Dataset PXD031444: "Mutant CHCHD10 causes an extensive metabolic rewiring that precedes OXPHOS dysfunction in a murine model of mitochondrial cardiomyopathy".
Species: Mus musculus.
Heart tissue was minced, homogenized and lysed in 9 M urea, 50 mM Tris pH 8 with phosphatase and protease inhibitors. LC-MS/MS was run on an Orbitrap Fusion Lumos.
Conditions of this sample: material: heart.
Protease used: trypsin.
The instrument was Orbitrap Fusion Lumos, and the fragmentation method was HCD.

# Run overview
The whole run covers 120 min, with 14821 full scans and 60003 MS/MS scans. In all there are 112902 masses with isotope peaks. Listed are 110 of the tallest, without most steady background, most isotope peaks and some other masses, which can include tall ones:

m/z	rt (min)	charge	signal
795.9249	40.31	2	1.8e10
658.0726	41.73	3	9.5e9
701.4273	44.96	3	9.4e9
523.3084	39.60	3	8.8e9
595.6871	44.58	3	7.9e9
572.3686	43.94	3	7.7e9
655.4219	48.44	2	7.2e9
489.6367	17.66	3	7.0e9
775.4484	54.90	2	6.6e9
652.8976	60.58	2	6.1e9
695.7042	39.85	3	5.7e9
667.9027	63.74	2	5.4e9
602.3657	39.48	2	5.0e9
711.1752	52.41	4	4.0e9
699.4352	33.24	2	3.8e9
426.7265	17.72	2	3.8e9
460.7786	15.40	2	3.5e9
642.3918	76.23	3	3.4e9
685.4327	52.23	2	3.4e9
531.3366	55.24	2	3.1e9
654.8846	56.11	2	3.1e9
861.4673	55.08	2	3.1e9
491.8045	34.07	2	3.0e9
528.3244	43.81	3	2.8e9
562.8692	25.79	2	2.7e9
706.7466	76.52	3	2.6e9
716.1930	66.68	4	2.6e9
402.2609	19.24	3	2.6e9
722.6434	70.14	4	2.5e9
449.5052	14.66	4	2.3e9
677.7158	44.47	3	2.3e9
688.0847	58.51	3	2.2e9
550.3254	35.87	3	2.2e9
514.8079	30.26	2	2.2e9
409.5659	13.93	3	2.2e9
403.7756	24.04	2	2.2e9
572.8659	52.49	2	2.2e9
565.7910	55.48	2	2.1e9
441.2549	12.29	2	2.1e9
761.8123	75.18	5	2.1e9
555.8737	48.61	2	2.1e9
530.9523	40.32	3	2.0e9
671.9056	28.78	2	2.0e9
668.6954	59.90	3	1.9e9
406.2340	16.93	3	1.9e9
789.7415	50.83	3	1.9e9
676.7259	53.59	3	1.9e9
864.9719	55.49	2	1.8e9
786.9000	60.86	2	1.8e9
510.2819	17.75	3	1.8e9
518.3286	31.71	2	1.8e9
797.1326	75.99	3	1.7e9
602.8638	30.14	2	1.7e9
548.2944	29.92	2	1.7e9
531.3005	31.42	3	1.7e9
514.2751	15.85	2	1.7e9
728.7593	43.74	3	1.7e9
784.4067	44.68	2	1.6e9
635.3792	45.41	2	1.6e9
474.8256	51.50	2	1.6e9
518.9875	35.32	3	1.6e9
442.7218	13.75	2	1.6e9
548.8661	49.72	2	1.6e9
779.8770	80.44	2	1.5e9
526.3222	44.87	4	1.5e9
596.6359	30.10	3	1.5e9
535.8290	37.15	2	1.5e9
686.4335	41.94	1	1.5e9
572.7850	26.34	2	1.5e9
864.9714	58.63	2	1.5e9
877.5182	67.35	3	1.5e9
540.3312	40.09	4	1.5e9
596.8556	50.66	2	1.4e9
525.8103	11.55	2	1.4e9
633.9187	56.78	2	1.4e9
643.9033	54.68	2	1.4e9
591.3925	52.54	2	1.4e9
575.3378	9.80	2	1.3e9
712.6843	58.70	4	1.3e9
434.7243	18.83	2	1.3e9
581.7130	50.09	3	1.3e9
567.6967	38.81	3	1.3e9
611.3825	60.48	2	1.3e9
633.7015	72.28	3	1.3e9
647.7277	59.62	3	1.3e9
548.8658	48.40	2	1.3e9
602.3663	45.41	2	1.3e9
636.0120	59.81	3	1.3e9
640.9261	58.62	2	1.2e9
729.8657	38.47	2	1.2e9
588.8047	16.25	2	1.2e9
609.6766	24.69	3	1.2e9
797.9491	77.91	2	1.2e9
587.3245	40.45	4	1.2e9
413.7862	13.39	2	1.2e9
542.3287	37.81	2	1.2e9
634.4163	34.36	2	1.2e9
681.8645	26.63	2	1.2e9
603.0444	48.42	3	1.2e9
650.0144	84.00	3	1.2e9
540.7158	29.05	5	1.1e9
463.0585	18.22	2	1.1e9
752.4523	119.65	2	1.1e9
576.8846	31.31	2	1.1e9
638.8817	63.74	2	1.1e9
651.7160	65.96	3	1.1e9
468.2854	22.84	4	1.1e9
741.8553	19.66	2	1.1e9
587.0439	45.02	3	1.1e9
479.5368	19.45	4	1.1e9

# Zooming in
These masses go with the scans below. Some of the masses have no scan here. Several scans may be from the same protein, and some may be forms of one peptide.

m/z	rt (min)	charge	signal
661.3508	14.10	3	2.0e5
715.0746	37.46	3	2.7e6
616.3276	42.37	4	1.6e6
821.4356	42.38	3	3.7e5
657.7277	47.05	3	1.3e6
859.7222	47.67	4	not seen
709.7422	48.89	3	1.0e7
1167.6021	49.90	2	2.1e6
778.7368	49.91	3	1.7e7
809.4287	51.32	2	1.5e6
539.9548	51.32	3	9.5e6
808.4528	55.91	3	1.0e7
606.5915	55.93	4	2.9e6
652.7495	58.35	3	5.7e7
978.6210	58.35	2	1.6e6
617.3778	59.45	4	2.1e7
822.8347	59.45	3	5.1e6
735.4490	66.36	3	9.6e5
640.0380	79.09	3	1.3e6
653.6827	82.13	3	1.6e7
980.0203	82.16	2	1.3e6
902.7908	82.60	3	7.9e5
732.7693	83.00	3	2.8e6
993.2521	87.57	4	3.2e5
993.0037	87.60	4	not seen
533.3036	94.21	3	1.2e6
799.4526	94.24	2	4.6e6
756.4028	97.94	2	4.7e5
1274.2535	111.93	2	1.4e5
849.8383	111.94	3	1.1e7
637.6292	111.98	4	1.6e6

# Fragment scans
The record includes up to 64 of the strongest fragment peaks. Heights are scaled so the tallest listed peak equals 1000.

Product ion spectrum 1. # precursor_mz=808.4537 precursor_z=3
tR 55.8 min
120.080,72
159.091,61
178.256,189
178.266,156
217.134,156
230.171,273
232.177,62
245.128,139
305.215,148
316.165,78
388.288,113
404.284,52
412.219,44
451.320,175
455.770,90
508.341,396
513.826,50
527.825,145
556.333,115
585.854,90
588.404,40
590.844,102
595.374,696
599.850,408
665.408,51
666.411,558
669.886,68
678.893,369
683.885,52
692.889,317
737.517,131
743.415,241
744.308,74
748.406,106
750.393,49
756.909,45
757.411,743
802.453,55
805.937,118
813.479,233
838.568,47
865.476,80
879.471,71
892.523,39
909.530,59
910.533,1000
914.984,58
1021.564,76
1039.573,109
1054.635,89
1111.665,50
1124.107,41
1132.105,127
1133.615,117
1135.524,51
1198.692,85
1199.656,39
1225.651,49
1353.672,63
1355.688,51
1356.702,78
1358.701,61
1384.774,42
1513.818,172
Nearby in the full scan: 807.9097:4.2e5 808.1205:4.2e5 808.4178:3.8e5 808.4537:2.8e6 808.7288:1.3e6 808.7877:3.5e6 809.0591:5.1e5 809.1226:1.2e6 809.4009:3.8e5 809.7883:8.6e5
Peak assignments:
- 910.533: y6
- 757.411: b8 2+
- 595.374: y3
- 666.411: y4
- 599.850: b6 2+
- 508.341: y2
- 692.889: b7 2+
- 813.479: y5
- 451.320: y1
- 1513.818: b8
- 217.134: int. PF-CO
- 305.215: intact tag
- 527.825: b4 2+
- 245.128: int. PF
- 737.517: b1
- 805.937: b9 2+
- 556.333: b5 2+
- 1039.573: y7
- 748.406: b8-H2O 2+
- 590.844: b6-H2O 2+
- 455.770: y6 2+
- 1054.635: b4
- 1198.692: b6
- 316.165: int. PFA
- 1021.564: y7-H2O
- 120.080: Imm-F
- 879.471: b10 2+
- 159.091: Imm-W
- 914.984: b11 2+
- 802.453: p-H2O 3+
- 683.885: b7-H2O 2+
- 1111.665: b5
- 1225.651: y8
- 838.568: b2
- 1384.774: b7
- 892.523: y6-H2O
Best hit: (+304.21)-K(+304.21)TSEGSWEPFASGK(+304.21)
P(correct): 99%
Source protein: Transthyretin (Ttr, P07309)

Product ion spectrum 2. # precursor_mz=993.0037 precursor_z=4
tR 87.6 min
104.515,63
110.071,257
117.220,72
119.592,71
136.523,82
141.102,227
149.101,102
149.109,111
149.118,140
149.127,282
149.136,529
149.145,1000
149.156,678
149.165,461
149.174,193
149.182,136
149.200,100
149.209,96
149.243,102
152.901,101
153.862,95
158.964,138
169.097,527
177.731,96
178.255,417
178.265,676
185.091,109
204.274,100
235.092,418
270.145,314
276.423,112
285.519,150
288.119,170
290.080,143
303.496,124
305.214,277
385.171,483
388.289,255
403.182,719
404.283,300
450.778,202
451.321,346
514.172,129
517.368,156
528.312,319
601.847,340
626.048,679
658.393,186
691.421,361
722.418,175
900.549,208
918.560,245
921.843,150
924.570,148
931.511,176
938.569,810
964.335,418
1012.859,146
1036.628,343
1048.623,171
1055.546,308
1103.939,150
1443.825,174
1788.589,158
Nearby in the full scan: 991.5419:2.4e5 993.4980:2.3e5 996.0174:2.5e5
Peak assignments:
- 938.569: b11 2+
- 403.182: y4
- 626.048: b11 3+
- 385.171: y4-H2O
- 235.092: y2
- 691.421: b13 3+
- 1036.628: b13 2+
- 601.847: b8 2+
- 528.312: b7 2+
- 270.145: int. PAT
- 1055.546: b22 3+
- 404.283: b1
- 305.214: intact tag
- 110.071: Imm-H
- 918.560: b6
- 900.549: b6-H2O
- 658.393: b9 2+
- 722.418: b10 2+
- 1443.825: b10
- 288.119: y3-H2O
- 517.368: b2
Best hit: (+304.21)-VIQATTHFLQK(+304.21)PVPGFEEC(+57.02)EDEVTSDPATD
P(correct): 90%
Source protein: Protein farnesyltransferase subunit beta (Fntb, Q8K2I1)

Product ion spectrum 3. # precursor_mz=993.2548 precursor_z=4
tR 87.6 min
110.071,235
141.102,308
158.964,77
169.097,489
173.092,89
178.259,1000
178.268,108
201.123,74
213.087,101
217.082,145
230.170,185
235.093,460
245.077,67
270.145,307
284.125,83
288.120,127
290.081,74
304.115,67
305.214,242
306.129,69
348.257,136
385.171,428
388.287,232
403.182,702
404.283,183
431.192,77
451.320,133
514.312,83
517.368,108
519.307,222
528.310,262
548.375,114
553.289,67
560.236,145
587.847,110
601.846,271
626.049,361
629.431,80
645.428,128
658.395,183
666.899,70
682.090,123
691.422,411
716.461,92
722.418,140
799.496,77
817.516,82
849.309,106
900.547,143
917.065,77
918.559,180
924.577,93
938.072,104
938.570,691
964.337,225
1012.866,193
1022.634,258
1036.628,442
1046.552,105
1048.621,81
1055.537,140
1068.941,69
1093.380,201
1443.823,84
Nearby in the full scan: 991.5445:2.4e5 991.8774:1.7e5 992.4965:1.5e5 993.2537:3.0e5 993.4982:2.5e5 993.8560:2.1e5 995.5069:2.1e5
Peak assignments:
- 403.182: y4
- 938.570: b11 2+
- 169.097: int. PA
- 235.093: y2
- 1036.628: b13 2+
- 385.171: y4-H2O
- 691.422: b13 3+
- 626.049: b11 3+
- 141.102: int. PA-CO
- 270.145: int. PAT
- 601.846: b8 2+
- 528.310: b7 2+
- 305.214: intact tag
- 110.071: Imm-H
- 519.307: b7-H2O 2+
- 404.283: b1
- 658.395: b9 2+
- 918.559: b6
- 560.236: int. PGFEE
- 217.082: y2-H2O
- 900.547: b6-H2O
- 722.418: b10 2+
- 1055.537: b22 3+
- 645.428: b3
- 288.120: y3-H2O
- 517.368: b2
- 213.087: int. DP
- 716.461: b4
- 173.092: int. AT
- 1443.823: b10
- 284.125: int. DPA
- 817.516: b5
- 629.431: int. K(+304.21)PV
- 431.192: int. PGFE
- 799.496: b5-H2O
- 290.081: int. EC(+57.02)
- 201.123: int. VT
- 306.129: y3
- 304.115: int. TSD
- 245.077: int. ED
Best hit: (+304.21)-VIQATTHFLQK(+304.21)PVPGFEEC(+57.02)EDEVTSDPATD as its M+1 isotope
P(correct): 99%
Source protein: Protein farnesyltransferase subunit beta (Fntb, Q8K2I1)

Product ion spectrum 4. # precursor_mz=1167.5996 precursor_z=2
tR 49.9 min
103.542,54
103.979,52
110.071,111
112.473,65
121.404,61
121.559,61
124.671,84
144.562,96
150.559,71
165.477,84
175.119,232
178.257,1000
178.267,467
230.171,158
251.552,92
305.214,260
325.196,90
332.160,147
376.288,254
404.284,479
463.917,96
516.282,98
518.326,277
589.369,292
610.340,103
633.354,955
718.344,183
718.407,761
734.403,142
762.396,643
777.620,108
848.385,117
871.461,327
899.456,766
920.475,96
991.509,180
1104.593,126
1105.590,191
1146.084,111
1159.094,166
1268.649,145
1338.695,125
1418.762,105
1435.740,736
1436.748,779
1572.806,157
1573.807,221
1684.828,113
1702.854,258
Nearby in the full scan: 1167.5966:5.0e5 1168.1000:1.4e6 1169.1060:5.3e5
Peak assignments:
- 633.354: b3
- 1436.748: y13 isotope
- 899.456: b5
- 718.407: y6
- 1435.740: y13
- 762.396: b4
- 404.284: b1
- 871.461: a5
- 589.369: y5
- 518.326: b2
- 305.214: intact tag
- 376.288: a1
- 175.119: y1
- 1573.807: y14 isotope
- 991.509: y9
- 1159.094: p-NH3 2+
- 1572.806: y14
- 332.160: int. PAY
- 734.403: a4
- 1104.593: y10
- 1338.695: y12
- 1684.828: y15-NH3
- 110.071: Imm-H
- 516.282: int. PAYLA
- 920.475: y8
Best hit: (+304.21)-VNDEHPAYLASDEITTVR
P(correct): 99%
Source protein: Dynamin-like GTPase OPA1, mitochondrial (Opa1, P58281)

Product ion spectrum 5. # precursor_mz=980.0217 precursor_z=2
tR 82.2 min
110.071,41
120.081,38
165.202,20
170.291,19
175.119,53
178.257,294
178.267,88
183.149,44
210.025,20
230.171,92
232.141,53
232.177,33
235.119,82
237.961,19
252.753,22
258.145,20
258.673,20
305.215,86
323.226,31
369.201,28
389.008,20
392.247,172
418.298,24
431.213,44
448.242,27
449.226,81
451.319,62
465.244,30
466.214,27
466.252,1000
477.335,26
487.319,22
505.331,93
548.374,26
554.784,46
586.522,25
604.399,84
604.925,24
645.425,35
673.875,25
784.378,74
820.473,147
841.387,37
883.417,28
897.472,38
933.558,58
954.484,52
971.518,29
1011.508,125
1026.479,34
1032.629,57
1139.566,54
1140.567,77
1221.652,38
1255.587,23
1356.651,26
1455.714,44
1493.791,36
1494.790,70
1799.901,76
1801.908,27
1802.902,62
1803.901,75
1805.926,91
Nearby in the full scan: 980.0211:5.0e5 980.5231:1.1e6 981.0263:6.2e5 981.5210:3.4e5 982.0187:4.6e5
Peak assignments:
- 466.252: y4
- 392.247: b1
- 820.473: b5
- 505.331: b2
- 305.215: intact tag
- 604.399: b3
- 235.119: int. PH
- 449.226: y4-NH3
- 933.558: b6
- 1032.629: b7
- 1139.566: y10
- 175.119: y1
- 232.141: y2
- 110.071: Imm-H
- 1493.791: b11
- 1026.479: y9
- 369.201: y3
- 448.242: y4-H2O
- 477.335: a2
- 487.319: b2-H2O
Best hit: (+304.21)-SIVTDLVSQMDPHGR
P(correct): 99%
Source protein: Dynamin-like GTPase OPA1, mitochondrial (Opa1, P58281)

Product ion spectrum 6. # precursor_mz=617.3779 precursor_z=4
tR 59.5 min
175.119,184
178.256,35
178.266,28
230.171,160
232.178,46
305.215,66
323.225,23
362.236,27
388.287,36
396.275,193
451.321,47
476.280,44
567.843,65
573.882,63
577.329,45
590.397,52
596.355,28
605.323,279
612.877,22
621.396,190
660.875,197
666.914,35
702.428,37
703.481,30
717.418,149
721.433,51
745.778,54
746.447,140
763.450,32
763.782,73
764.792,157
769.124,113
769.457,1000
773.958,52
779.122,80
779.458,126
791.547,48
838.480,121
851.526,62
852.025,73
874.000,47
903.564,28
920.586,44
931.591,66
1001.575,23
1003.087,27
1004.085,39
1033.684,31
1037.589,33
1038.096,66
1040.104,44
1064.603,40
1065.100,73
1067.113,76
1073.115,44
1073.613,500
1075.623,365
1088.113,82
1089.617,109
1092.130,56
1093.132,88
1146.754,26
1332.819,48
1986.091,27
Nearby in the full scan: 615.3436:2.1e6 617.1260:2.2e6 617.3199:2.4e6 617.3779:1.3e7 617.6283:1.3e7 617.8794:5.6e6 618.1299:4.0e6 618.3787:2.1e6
Peak assignments:
- 605.323: b4
- 660.875: b8 2+
- 396.275: y4 2+
- 621.396: y11 3+
- 175.119: y1
- 764.792: b14 3+
- 717.418: b9 2+
- 838.480: b11 2+
- 931.591: y11 2+
- 305.215: intact tag
- 567.843: b6 2+
- 573.882: y7 2+
- 773.958: b10 2+
- 590.397: y2-NH3
- 1332.819: y9
- 791.547: y4
- 874.000: b12 2+
- 577.329: a4
- 476.280: b3
- 920.586: y5
- 702.428: y14 3+
- 666.914: y9 2+
- 703.481: y3-NH3
- 903.564: y5-NH3
- 596.355: b7 2+
- 362.236: b1
- 1146.754: y7
- 612.877: p-H2O 4+
Best hit: (+304.21)-GGGEPK(+304.21)GELLEAIK(+304.21)R
P(correct): 99%
Source protein: Superoxide dismutase [Mn], mitochondrial (Sod2, P09671)

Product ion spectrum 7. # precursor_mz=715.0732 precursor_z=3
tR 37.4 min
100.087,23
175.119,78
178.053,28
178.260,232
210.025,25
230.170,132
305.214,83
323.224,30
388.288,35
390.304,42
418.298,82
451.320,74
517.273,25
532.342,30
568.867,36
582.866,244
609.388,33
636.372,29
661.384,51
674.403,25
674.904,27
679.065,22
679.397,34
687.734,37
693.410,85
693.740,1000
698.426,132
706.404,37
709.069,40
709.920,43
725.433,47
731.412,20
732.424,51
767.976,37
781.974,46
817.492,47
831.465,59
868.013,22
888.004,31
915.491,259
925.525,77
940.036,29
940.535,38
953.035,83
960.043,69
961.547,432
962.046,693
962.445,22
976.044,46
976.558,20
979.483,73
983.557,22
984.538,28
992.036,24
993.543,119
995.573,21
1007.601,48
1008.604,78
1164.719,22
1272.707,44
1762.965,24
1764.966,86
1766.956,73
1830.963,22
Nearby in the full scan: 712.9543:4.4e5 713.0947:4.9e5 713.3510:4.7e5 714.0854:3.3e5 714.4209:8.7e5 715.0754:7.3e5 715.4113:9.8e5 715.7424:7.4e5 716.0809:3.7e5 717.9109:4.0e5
Peak assignments:
- 693.740: p-CH4SO 3+
- 915.491: y9-CH4SO
- 582.866: b5 2+
- 305.214: intact tag
- 418.298: b1
- 175.119: y1
- 979.483: y9
- 661.384: b3
- 732.424: b4
- 817.492: b10 2+
- 725.433: b8 2+
- 976.044: b13-H2O 2+
- 781.974: b9 2+
- 390.304: a1
- 709.069: p-H2O 3+
- 706.404: y10 2+
- 532.342: b2
- 674.904: b7 2+
- 674.403: y10-CH4SO 2+
- 517.273: y5-CH4SO
- 868.013: b11 2+
- 1164.719: b5
Best hit: (+304.21)-LNEAK(+304.21)PSTIATSM(+15.99)R
P(correct): 99%
Source protein: Eukaryotic translation initiation factor 6 (Eif6, O55135)

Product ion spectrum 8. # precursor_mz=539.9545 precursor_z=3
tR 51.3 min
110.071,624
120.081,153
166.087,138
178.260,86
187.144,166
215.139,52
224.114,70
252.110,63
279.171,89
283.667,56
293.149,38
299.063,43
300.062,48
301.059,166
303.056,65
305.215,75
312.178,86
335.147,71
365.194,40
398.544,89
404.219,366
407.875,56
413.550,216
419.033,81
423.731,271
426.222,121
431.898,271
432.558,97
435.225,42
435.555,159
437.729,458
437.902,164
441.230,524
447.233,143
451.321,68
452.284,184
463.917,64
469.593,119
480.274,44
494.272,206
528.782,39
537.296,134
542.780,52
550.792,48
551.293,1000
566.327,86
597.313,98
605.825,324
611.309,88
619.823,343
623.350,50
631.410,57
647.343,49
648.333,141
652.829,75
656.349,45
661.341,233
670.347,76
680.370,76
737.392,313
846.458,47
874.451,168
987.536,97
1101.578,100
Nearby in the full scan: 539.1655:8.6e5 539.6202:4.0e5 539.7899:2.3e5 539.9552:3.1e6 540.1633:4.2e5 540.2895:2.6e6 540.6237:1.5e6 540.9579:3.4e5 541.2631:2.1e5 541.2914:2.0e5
Peak assignments:
- 551.293: b8 2+
- 110.071: Imm-H
- 437.729: b6 2+
- 619.823: b9 2+
- 737.392: b5
- 661.341: b10-H2O 2+
- 494.272: b7 2+
- 452.284: b1
- 874.451: b6
- 187.144: int. TI-CO
- 120.081: Imm-F
- 166.087: y1
- 1101.578: b8
- 987.536: b7
- 279.171: y2
- 611.309: b9-NH3 2+
- 566.327: b2
- 680.370: b4
- 670.347: b10 2+
- 305.215: intact tag
- 224.114: int. NH-CO
- 252.110: int. NH
- 542.780: b8-NH3 2+
- 215.139: int. TI
- 623.350: b3
- 846.458: a6
- 365.194: int. HIN
Best hit: (+304.21)-FNGGGHINHTIF
P(correct): 99%
Source protein: Superoxide dismutase [Mn], mitochondrial (Sod2, P09671)

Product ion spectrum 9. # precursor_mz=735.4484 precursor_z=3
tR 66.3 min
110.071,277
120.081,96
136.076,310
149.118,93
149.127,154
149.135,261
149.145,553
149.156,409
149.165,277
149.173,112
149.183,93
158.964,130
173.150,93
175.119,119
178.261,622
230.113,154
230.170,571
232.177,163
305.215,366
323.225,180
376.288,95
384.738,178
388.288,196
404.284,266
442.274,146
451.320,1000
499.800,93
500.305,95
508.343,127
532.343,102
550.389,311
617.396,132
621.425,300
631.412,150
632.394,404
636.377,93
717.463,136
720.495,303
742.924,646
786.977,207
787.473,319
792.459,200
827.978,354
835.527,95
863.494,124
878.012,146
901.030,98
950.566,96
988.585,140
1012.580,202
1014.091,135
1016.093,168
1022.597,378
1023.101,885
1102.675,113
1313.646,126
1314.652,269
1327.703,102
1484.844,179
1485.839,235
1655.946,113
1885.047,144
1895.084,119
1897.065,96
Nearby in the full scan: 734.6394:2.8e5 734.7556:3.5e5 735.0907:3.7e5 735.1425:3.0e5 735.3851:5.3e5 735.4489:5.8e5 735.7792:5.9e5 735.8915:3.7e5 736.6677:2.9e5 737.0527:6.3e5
Peak assignments:
- 451.320: y1
- 742.924: b12 2+
- 632.394: b3
- 305.215: intact tag
- 827.978: b14 2+
- 787.473: y13 2+ isotope
- 550.389: y2
- 720.495: y4
- 621.425: y3
- 404.284: b1
- 1485.839: b12 isotope
- 786.977: y13 2+
- 792.459: b13 2+
- 1484.844: b12
- 1102.675: p 2+
- 901.030: y15 2+
- 835.527: y5
- 376.288: a1
- 500.305: b7-NH3 2+ isotope
- 499.800: b7-NH3 2+
Best hit: (+304.21)-VLDAVRGSPAVDVAVK(+304.21)
P(correct): 99%
Source protein: Transthyretin (Ttr, P07309)

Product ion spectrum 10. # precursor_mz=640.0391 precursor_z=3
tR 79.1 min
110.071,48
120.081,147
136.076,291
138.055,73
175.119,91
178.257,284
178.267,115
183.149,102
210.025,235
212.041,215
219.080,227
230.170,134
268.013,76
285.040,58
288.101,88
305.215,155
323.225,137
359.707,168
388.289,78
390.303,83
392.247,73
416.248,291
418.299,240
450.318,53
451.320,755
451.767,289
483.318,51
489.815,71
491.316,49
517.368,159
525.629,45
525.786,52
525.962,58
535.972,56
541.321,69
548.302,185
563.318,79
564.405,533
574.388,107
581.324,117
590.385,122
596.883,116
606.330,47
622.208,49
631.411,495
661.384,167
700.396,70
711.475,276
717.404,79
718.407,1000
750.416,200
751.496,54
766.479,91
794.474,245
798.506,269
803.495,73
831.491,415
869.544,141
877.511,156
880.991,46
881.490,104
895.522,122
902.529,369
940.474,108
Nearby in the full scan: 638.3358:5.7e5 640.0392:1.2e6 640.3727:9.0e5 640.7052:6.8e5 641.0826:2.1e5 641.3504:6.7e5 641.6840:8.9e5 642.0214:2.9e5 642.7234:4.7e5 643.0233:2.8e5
Peak assignments:
- 718.407: b5
- 451.320: y1
- 564.405: y2
- 831.491: b6
- 902.529: b7
- 711.475: y3
- 798.506: y4
- 219.080: int. AM(+15.99)
- 548.302: b3
- 661.384: b4
- 305.215: intact tag
- 120.081: Imm-F
- 869.544: y5
- 803.495: a6
- 700.396: b5-H2O
Best hit: (+304.21)-GGELGLAM(+15.99)ASFLK(+304.21)
P(correct): 99%
Source protein: Acyl-coenzyme A thioesterase 2, mitochondrial (Acot2, Q9QYR9) (or a close relative)

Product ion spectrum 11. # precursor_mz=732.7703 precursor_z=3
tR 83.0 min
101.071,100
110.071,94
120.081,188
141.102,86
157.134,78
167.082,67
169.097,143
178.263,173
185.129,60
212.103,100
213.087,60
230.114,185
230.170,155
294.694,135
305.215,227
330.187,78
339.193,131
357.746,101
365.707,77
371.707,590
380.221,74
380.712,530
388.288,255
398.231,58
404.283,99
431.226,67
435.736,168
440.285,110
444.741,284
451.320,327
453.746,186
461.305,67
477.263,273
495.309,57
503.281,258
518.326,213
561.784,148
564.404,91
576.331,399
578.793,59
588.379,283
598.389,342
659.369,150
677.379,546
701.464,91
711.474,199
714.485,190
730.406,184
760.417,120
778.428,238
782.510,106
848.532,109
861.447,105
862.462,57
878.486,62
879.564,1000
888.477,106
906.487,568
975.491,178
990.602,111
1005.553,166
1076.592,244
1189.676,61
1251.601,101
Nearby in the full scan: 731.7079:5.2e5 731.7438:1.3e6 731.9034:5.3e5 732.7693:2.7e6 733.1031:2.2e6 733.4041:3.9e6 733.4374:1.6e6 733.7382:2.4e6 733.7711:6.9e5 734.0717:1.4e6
Peak assignments:
- 879.564: y5
- 906.487: b6
- 677.379: b4
- 576.331: b3
- 598.389: y2
- 477.263: b2
- 1076.592: b8
- 778.428: b5
- 305.215: intact tag
- 711.474: y3
- 714.485: int. PALK(+304.21)
- 120.081: Imm-F
- 230.114: int. TQ
- 1005.553: b7
- 659.369: b4-H2O
- 169.097: int. PA
- 760.417: b5-H2O
- 990.602: y6-NH3
- 440.285: y5 2+
- 782.510: y4
- 888.477: b6-H2O
- 101.071: Imm-Q
- 212.103: int. TQ-H2O
- 141.102: int. PA-CO
- 157.134: int. AL-CO
- 878.486: a6
- 1189.676: b9
- 185.129: int. AL
Best hit: (+304.21)-GDVTTQVALQPALK(+304.21)F
P(correct): 99%
Source protein: Superoxide dismutase [Mn], mitochondrial (Sod2, P09671)

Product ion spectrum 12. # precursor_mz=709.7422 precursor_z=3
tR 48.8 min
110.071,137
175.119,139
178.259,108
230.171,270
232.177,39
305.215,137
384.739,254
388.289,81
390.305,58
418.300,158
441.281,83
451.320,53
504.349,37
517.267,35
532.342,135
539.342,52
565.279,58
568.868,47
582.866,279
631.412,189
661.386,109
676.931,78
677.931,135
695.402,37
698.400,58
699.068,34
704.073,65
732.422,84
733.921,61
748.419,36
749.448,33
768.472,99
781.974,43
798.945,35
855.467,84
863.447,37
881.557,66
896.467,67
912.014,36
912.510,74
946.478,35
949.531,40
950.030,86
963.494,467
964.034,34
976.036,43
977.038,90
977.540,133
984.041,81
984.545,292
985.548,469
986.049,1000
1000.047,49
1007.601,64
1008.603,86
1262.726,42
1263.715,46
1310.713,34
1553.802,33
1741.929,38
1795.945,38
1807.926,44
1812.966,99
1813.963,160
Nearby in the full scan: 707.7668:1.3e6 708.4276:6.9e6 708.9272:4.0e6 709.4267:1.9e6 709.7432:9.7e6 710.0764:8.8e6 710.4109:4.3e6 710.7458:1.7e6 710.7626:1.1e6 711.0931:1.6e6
Relative to scan 7, the neutral mass is about 15.99 Da lighter. The peaks in common include that scan's b1, b2, b3, b4, b5 2+, b9 2+ and y1. Shifted by that mass, divided by the ion's charge: that scan's y9 to 963.494, y10 2+ to 698.400.
Peak assignments:
- 963.494: y9
- 582.866: b5 2+
- 418.300: b1
- 175.119: y1
- 305.215: intact tag
- 532.342: b2
- 661.386: b3
- 732.422: b4
- 855.467: y13 2+
- 704.073: p-NH3 3+
- 733.921: y11 2+
- 698.400: y10 2+
- 390.305: a1
- 565.279: y5
- 781.974: b9 2+
- 504.349: a2
Best hit: (+304.21)-LNEAK(+304.21)PSTIATSMR
P(correct): 99%
Source protein: Eukaryotic translation initiation factor 6 (Eif6, O55135)

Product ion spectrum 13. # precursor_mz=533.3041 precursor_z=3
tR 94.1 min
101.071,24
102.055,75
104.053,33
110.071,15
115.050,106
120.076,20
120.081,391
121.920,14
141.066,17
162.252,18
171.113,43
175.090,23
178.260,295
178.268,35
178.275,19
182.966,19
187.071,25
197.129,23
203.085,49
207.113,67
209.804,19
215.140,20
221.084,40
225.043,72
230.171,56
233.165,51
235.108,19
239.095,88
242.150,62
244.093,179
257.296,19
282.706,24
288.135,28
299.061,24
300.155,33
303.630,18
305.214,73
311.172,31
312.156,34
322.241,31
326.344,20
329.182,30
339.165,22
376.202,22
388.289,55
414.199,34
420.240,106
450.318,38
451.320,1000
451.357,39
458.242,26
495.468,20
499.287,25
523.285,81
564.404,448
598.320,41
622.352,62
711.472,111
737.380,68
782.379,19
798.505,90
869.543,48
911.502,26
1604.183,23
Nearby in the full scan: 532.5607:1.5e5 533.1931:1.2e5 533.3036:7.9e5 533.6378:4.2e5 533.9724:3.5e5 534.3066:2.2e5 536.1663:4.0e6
Against scan 10, the neutral mass is about 320.20 Da lighter. Recurring here: scan 10's y1, y2, y3, y4 and y5.
Peak assignments:
- 451.320: y1
- 564.404: y2
- 120.081: Imm-F
- 244.093: b3
- 711.472: y3
- 115.050: b2
- 798.505: y4
- 102.055: Imm-E
- 305.214: intact tag
- 207.113: int. SF-CO
- 242.150: int. GLA
- 203.085: int. AM
- 869.543: y5
- 171.113: int. LG
- 598.320: b7
- 414.199: b5
- 300.155: int. GEL
- 104.053: Imm-M
- 187.071: int. GE
- 282.706: y2 2+
- 175.090: int. AM-CO
- 339.165: b4-H2O
- 235.108: int. SF
Best hit: GGELGLAMASFLK(+304.21)
P(correct): 99%
Source protein: Acyl-coenzyme A thioesterase 2, mitochondrial (Acot2, Q9QYR9) (or a close relative)

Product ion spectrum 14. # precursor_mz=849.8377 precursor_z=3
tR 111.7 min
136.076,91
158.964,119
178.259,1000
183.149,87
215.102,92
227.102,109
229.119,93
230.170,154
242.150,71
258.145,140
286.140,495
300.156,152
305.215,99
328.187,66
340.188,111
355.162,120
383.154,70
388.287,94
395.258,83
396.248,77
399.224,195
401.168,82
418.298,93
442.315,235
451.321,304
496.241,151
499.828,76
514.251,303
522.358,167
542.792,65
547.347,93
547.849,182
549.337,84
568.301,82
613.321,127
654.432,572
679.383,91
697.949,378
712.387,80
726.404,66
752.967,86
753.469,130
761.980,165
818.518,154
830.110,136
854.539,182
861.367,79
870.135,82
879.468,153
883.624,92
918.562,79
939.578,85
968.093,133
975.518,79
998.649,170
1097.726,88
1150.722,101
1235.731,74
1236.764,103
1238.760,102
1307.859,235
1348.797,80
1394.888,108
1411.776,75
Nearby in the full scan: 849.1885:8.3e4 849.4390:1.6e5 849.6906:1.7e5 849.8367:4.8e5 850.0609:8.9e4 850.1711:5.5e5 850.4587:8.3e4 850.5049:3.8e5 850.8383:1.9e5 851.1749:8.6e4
Peak assignments:
- 654.432: y6 2+
- 286.140: b3
- 697.949: y7 2+
- 451.321: y1
- 514.251: b5
- 442.315: y2 2+
- 1307.859: y6
- 399.224: b4
- 998.649: y3
- 761.980: y8 2+
- 818.518: y9 2+
- 300.156: int. VEA
- 496.241: b5-H2O
- 258.145: a3
- 968.093: y12 2+
- 753.469: y8-NH3 2+
- 613.321: b6
- 1394.888: y7
- 305.215: intact tag
- 229.119: int. LD
- 883.624: y2
- 215.102: int. DV
- 1097.726: y4
- 752.967: y8-H2O 2+
- 712.387: b7
- 918.562: y11 2+
- 499.828: y3 2+
- 242.150: int. LQ
- 328.187: int. LDV
Best hit: DGLLDVVEALQSPLVDK(+304.21)K(+304.21)
P(correct): 99%
Source protein: Acyl-coenzyme A thioesterase 2, mitochondrial (Acot2, Q9QYR9)

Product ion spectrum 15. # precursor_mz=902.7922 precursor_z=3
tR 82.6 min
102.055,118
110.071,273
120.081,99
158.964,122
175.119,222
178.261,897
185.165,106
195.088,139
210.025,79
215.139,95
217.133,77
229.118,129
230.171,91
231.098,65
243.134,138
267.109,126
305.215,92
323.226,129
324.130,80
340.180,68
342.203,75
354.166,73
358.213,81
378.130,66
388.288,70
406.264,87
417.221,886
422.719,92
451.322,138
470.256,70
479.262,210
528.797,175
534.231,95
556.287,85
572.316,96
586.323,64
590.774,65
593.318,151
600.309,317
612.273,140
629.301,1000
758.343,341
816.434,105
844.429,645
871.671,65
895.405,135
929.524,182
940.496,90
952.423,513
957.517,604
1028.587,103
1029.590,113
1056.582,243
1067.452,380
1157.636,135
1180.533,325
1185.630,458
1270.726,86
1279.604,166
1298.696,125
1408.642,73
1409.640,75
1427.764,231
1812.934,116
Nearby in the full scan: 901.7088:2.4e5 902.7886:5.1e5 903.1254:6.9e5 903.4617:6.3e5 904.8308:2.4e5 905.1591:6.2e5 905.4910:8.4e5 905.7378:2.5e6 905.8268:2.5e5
Peak assignments:
- 629.301: y6
- 417.221: y4
- 844.429: b7
- 957.517: b8
- 952.423: y9
- 1185.630: b10
- 1067.452: y10
- 758.343: y7
- 1180.533: y11
- 600.309: b5
- 110.071: Imm-H
- 1056.582: b9
- 1427.764: b12
- 175.119: y1
- 479.262: b8 2+
- 929.524: a8
- 528.797: b9 2+
- 1279.604: y12
- 593.318: b10 2+
- 612.273: y6-NH3
- 195.088: int. GH
- 243.134: int. EL
- 895.405: y8
- 1157.636: a10
- 229.118: int. VE
- 267.109: int. HE
- 102.055: Imm-E
- 1029.590: a9 isotope
- 816.434: a7
- 1028.587: a9
- 120.081: Imm-F
- 572.316: a5
- 534.231: y10 2+
- 215.139: int. EL-CO
- 422.719: b7 2+
- 940.496: b8-NH3
- 358.213: int. PFL
- 324.130: int. GHE
- 1409.640: y13 isotope
- 342.203: int. LVE
- 1408.642: y13
- 470.256: b8-H2O 2+
- 340.180: b6-H2O 2+
- 590.774: y11 2+
- 586.323: int. PFLVE
Best hit: RDVQTPFLVELEVLDGHEPDGGQR
P(correct): 99%
Source protein: Acyl-coenzyme A thioesterase 2, mitochondrial (Acot2, Q9QYR9)

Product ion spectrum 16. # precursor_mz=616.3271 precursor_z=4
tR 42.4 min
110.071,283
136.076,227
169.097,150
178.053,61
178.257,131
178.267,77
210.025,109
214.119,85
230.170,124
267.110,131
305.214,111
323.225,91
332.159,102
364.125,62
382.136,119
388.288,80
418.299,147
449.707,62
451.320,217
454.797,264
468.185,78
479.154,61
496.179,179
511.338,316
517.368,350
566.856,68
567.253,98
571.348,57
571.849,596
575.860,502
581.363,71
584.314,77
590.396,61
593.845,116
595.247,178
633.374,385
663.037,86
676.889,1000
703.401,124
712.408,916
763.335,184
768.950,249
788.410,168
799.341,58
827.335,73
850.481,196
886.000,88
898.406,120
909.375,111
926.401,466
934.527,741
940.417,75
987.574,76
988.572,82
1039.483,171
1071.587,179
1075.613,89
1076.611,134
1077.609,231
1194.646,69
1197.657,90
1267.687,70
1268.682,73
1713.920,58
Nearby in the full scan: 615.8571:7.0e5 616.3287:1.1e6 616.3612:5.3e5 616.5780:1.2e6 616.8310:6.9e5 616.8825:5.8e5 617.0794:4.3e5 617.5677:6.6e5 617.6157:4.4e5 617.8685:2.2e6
Peak assignments:
- 676.889: y9 2+
- 712.408: y10 2+
- 934.527: y14 2+
- 575.860: y7 2+
- 926.401: b8
- 633.374: y8 2+
- 511.338: y6 2+
- 110.071: Imm-H
- 454.797: y5 2+
- 768.950: y11 2+
- 136.076: Imm-Y
- 451.320: y1
- 850.481: y12 2+
- 763.335: b7
- 496.179: int. NDEH
- 595.247: b5
- 1039.483: b9
- 788.410: y18 3+
- 169.097: int. PA
- 267.110: int. EH
- 703.401: y10-H2O 2+
- 898.406: a8
- 382.136: int. DEH
- 909.375: b8-NH3
- 305.214: intact tag
- 332.159: int. PAY
- 567.253: a5
- 886.000: y13 2+
- 214.119: b2
- 566.856: y7-H2O 2+
- 364.125: int. DEH-H2O
- 590.396: y2-NH3
Best hit: VNDEHPAYLASDEITTVRK(+304.21)
P(correct): 99%
Source protein: Dynamin-like GTPase OPA1, mitochondrial (Opa1, P58281)

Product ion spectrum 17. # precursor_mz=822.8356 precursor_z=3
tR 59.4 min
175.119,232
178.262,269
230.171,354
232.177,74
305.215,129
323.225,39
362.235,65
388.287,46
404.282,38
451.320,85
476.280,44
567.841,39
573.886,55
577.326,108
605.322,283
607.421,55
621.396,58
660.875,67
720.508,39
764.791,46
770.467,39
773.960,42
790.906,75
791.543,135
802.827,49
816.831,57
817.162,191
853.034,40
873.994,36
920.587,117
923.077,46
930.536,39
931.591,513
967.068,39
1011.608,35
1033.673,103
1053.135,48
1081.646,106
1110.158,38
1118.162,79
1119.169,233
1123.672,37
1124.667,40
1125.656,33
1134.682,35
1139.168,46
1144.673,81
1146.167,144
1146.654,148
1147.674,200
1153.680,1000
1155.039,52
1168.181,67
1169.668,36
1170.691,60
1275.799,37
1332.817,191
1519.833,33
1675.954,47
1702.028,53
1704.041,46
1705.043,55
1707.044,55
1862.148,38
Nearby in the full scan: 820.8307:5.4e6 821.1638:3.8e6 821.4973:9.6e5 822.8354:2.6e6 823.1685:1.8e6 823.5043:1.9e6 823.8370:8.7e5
Same neutral mass as scan 6, in a different charge state and at about the same time. The peaks in common include that scan's b10 2+, b12 2+, y1, y4, y5, y7 2+, y9 and y11 2+.
Peak assignments:
- 931.591: y11 2+
- 605.322: b4
- 175.119: y1
- 1332.817: y9
- 817.162: p-NH3 3+
- 791.543: y4
- 305.215: intact tag
- 920.587: y5
- 577.326: a4
- 1033.673: y6
- 660.875: b8 2+
- 362.235: b1
- 816.831: p-H2O 3+
- 573.886: y7 2+
- 607.421: y2
- 1053.135: y14 2+
- 1675.954: b11
- 923.077: y11-NH3 2+
- 476.280: b3
- 773.960: b10 2+
- 720.508: y3
- 567.841: b6 2+
- 930.536: b13 2+
- 1275.799: y8
- 873.994: b12 2+
- 1134.682: b6
Best hit: (+304.21)-GGGEPK(+304.21)GELLEAIK(+304.21)R
P(correct): 99%
Source protein: Superoxide dismutase [Mn], mitochondrial (Sod2, P09671)

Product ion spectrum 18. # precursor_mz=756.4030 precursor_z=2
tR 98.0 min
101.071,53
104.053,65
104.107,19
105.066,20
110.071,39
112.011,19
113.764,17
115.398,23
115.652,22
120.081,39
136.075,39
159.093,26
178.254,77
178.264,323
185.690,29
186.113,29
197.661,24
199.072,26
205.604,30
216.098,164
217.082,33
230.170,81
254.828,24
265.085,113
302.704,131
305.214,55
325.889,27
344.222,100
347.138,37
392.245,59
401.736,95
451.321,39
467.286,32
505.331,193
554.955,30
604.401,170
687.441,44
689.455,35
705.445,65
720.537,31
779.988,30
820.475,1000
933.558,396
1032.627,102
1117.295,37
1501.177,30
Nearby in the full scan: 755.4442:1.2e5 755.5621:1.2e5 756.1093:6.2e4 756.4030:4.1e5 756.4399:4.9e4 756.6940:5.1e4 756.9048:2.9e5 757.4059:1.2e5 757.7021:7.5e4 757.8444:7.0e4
Relative to scan 5, the neutral mass is about 447.24 Da lighter. Recurring here: that scan's b1, b2, b3, b5, b6 and b7.
Peak assignments:
- 820.475: b5
- 933.558: b6
- 505.331: b2
- 604.401: b3
- 216.098: int. SQ
- 265.085: y2
- 1032.627: b7
- 104.053: Imm-M
- 705.445: b4
- 392.245: b1
- 305.214: intact tag
- 101.071: Imm-Q
- 687.441: b4-H2O
- 347.138: int. SQM
- 217.082: int. TD
- 199.072: int. TD-H2O
Best hit: (+304.21)-SIVTDLVSQMD
P(correct): 99%
Source protein: Dynamin-like GTPase OPA1, mitochondrial (Opa1, P58281)

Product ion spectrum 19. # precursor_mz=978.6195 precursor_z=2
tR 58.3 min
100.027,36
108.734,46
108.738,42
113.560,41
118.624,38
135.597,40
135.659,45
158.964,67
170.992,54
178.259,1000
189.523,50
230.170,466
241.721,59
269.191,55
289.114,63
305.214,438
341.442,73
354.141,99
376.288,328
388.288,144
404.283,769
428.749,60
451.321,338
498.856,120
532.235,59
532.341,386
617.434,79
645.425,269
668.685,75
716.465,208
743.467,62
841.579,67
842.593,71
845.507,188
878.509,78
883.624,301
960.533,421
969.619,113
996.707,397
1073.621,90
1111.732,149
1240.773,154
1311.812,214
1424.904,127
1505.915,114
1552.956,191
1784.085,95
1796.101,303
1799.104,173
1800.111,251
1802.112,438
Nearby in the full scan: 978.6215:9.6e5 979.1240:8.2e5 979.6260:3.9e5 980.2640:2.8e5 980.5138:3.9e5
Peak assignments:
- 404.283: b1
- 305.214: intact tag
- 960.533: b6
- 996.707: y3
- 532.341: b2
- 451.321: y1
- 376.288: a1
- 883.624: y2
- 645.425: b3
- 1311.812: y6
- 716.465: b4
- 1552.956: y8
- 845.507: b5
- 1240.773: y5
- 1111.732: y4
- 1424.904: y7
- 1505.915: b8
- 969.619: p-H2O 2+
- 1073.621: b7
- 617.434: a3
Best hit: (+304.21)-VQLAEDLK(+304.21)K(+304.21)
P(correct): 99%
Source protein: Dynamin-like GTPase OPA1, mitochondrial (Opa1, P58281)

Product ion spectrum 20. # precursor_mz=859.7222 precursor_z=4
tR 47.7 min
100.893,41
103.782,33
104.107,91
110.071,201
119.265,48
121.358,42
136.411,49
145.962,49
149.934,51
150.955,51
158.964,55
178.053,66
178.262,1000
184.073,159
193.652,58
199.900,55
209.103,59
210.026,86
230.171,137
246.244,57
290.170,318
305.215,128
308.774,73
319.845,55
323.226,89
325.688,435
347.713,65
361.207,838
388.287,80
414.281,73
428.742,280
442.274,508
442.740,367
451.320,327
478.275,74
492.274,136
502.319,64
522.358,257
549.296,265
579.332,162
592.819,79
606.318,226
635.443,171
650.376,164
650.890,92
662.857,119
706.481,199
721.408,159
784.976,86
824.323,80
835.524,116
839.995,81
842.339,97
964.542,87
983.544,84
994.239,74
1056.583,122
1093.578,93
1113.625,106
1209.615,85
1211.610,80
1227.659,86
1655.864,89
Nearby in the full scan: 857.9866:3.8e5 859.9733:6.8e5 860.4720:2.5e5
Peak assignments:
- 361.207: b4 2+
- 442.274: b1
- 325.688: b3 2+
- 442.740: b5 2+
- 451.320: y1
- 290.170: b2 2+
- 549.296: b7 2+
- 522.358: y2
- 606.318: b8 2+
- 110.071: Imm-H
- 706.481: y4
- 635.443: y3
- 650.376: b3
- 579.332: b2
- 721.408: b4
- 492.274: b6 2+
- 305.215: intact tag
- 1056.583: y13 2+
- 662.857: b9 2+
- 835.524: y5
- 983.544: b6
- 839.995: y9-H2O 2+
- 414.281: a1
- 209.103: int. HA
Best hit: (+304.21)-HHAAYVNNLNATEEK(+304.21)YHEALAK(+304.21)
P(correct): 99%
Source protein: Superoxide dismutase [Mn], mitochondrial (Sod2, P09671)

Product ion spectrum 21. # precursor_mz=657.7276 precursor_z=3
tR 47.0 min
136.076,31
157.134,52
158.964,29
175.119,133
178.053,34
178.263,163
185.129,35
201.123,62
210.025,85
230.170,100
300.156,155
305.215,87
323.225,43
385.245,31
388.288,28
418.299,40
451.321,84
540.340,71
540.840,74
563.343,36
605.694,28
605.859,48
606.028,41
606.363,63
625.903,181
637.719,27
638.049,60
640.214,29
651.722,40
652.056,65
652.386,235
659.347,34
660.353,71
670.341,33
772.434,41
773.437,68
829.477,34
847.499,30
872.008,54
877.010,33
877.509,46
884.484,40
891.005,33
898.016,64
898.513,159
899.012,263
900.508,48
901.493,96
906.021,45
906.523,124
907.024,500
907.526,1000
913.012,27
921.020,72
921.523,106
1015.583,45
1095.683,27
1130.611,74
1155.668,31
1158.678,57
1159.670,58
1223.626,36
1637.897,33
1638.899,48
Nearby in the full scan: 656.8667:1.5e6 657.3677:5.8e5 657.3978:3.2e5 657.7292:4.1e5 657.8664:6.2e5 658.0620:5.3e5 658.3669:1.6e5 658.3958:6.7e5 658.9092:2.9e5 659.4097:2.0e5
Peak assignments:
- 899.012: b11 2+
- 175.119: y1
- 305.215: intact tag
- 652.056: p-NH3 3+
- 651.722: p-H2O 3+
- 829.477: b5-H2O
- 847.499: b5
Best hit: (+304.21)-SALRDEK(+304.21)GALFR
P(correct): 60%
Source protein: Acyl-coenzyme A thioesterase 2, mitochondrial (Acot2, Q9QYR9), if the peptide is right

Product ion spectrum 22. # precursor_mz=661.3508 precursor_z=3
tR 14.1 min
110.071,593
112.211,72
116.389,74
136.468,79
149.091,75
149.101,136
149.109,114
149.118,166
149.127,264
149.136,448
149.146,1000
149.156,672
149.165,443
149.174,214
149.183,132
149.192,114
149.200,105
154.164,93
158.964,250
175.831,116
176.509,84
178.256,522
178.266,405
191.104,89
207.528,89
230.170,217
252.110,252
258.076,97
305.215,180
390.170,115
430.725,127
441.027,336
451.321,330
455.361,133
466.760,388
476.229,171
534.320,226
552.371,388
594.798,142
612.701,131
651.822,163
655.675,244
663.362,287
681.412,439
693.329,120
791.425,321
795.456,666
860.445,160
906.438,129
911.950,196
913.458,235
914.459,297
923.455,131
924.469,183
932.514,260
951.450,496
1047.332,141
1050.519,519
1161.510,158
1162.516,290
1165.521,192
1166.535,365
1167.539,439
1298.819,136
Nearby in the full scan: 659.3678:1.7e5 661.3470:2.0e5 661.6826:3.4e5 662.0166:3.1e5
Peak assignments:
- 795.456: y4
- 110.071: Imm-H
- 1050.519: b6
- 951.450: b5
- 681.412: y3
- 552.371: y2
- 466.760: y5 2+
- 451.321: y1
- 791.425: b4
- 663.362: b3
- 932.514: y5
- 655.675: p-NH3 3+
- 534.320: b2
- 305.215: intact tag
- 651.822: y8-NH3 2+
- 923.455: a5
Best hit: (+304.21)-TQEQC(+57.02)VHNETK(+304.21)
P(correct): 99%
Source protein: Dynamin-like GTPase OPA1, mitochondrial (Opa1, P58281)

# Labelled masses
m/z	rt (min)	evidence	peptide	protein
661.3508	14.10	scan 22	(+304.21)-TQEQC(+57.02)VHNETK(+304.21)	Opa1
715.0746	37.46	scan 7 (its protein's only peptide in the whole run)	(+304.21)-LNEAK(+304.21)PSTIATSM(+15.99)R	Eif6 (rests on one peptide)
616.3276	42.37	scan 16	VNDEHPAYLASDEITTVRK(+304.21)	Opa1
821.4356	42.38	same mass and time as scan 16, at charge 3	VNDEHPAYLASDEITTVRK(+304.21)	Opa1
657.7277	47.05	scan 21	(+304.21)-SALRDEK(+304.21)GALFR (uncertain)	Acot2, if the peptide is right
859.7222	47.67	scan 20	(+304.21)-HHAAYVNNLNATEEK(+304.21)YHEALAK(+304.21)	Sod2
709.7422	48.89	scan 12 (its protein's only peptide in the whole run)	(+304.21)-LNEAK(+304.21)PSTIATSMR	Eif6 (rests on one peptide)
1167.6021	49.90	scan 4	(+304.21)-VNDEHPAYLASDEITTVR	Opa1
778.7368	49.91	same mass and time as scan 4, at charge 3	(+304.21)-VNDEHPAYLASDEITTVR	Opa1
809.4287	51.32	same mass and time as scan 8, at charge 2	(+304.21)-FNGGGHINHTIF	Sod2
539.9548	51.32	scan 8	(+304.21)-FNGGGHINHTIF	Sod2
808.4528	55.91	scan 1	(+304.21)-K(+304.21)TSEGSWEPFASGK(+304.21)	Ttr
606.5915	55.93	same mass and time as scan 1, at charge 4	(+304.21)-K(+304.21)TSEGSWEPFASGK(+304.21)	Ttr
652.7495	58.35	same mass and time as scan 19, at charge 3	(+304.21)-VQLAEDLK(+304.21)K(+304.21)	Opa1
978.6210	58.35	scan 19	(+304.21)-VQLAEDLK(+304.21)K(+304.21)	Opa1
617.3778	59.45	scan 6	(+304.21)-GGGEPK(+304.21)GELLEAIK(+304.21)R	Sod2
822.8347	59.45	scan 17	(+304.21)-GGGEPK(+304.21)GELLEAIK(+304.21)R	Sod2
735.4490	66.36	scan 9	(+304.21)-VLDAVRGSPAVDVAVK(+304.21)	Ttr
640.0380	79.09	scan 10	(+304.21)-GGELGLAM(+15.99)ASFLK(+304.21)	Acot2 (or a close relative)
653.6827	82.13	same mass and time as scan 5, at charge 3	(+304.21)-SIVTDLVSQMDPHGR	Opa1
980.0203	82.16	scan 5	(+304.21)-SIVTDLVSQMDPHGR	Opa1
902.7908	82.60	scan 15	RDVQTPFLVELEVLDGHEPDGGQR	Acot2
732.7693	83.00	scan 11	(+304.21)-GDVTTQVALQPALK(+304.21)F	Sod2
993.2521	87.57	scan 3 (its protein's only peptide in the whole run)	(+304.21)-VIQATTHFLQK(+304.21)PVPGFEEC(+57.02)EDEVTSDPATD as its M+1 isotope	Fntb (rests on one peptide)
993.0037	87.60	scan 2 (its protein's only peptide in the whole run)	(+304.21)-VIQATTHFLQK(+304.21)PVPGFEEC(+57.02)EDEVTSDPATD	Fntb (rests on one peptide)
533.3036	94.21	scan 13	GGELGLAMASFLK(+304.21)	Acot2 (or a close relative)
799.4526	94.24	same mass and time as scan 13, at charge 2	GGELGLAMASFLK(+304.21)	Acot2 (or a close relative)
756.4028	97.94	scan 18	(+304.21)-SIVTDLVSQMD	Opa1
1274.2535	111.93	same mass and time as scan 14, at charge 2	DGLLDVVEALQSPLVDK(+304.21)K(+304.21)	Acot2
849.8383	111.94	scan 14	DGLLDVVEALQSPLVDK(+304.21)K(+304.21)	Acot2
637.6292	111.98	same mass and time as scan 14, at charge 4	DGLLDVVEALQSPLVDK(+304.21)K(+304.21)	Acot2

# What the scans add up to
- Scans 1 and 9: 2 peptides of Transthyretin (Ttr, P07309). These scans cover residues 36-51 and 55-68 of its 147 residues.
- Scans 4, 5, 16, 18, 19 and 22: 6 peptides of Dynamin-like GTPase OPA1, mitochondrial (Opa1, P58281). These scans cover residues 446-460, 782-792, 801-819 and 933-941 of its 960 residues.
- Scans 6, 8, 11, 17 and 20: 4 peptides of Superoxide dismutase [Mn], mitochondrial (Sod2, P09671). These scans cover residues 54-101 and 109-123 of its 222 residues.
- Scans 10, 13, 14 and 15: 3 peptides of Acyl-coenzyme A thioesterase 2, mitochondrial (Acot2, Q9QYR9). These scans cover residues 137-160, 275-287 and 328-345 of its 453 residues. 1 of the peptides could also come from a close relative. Scan 21 may belong here too.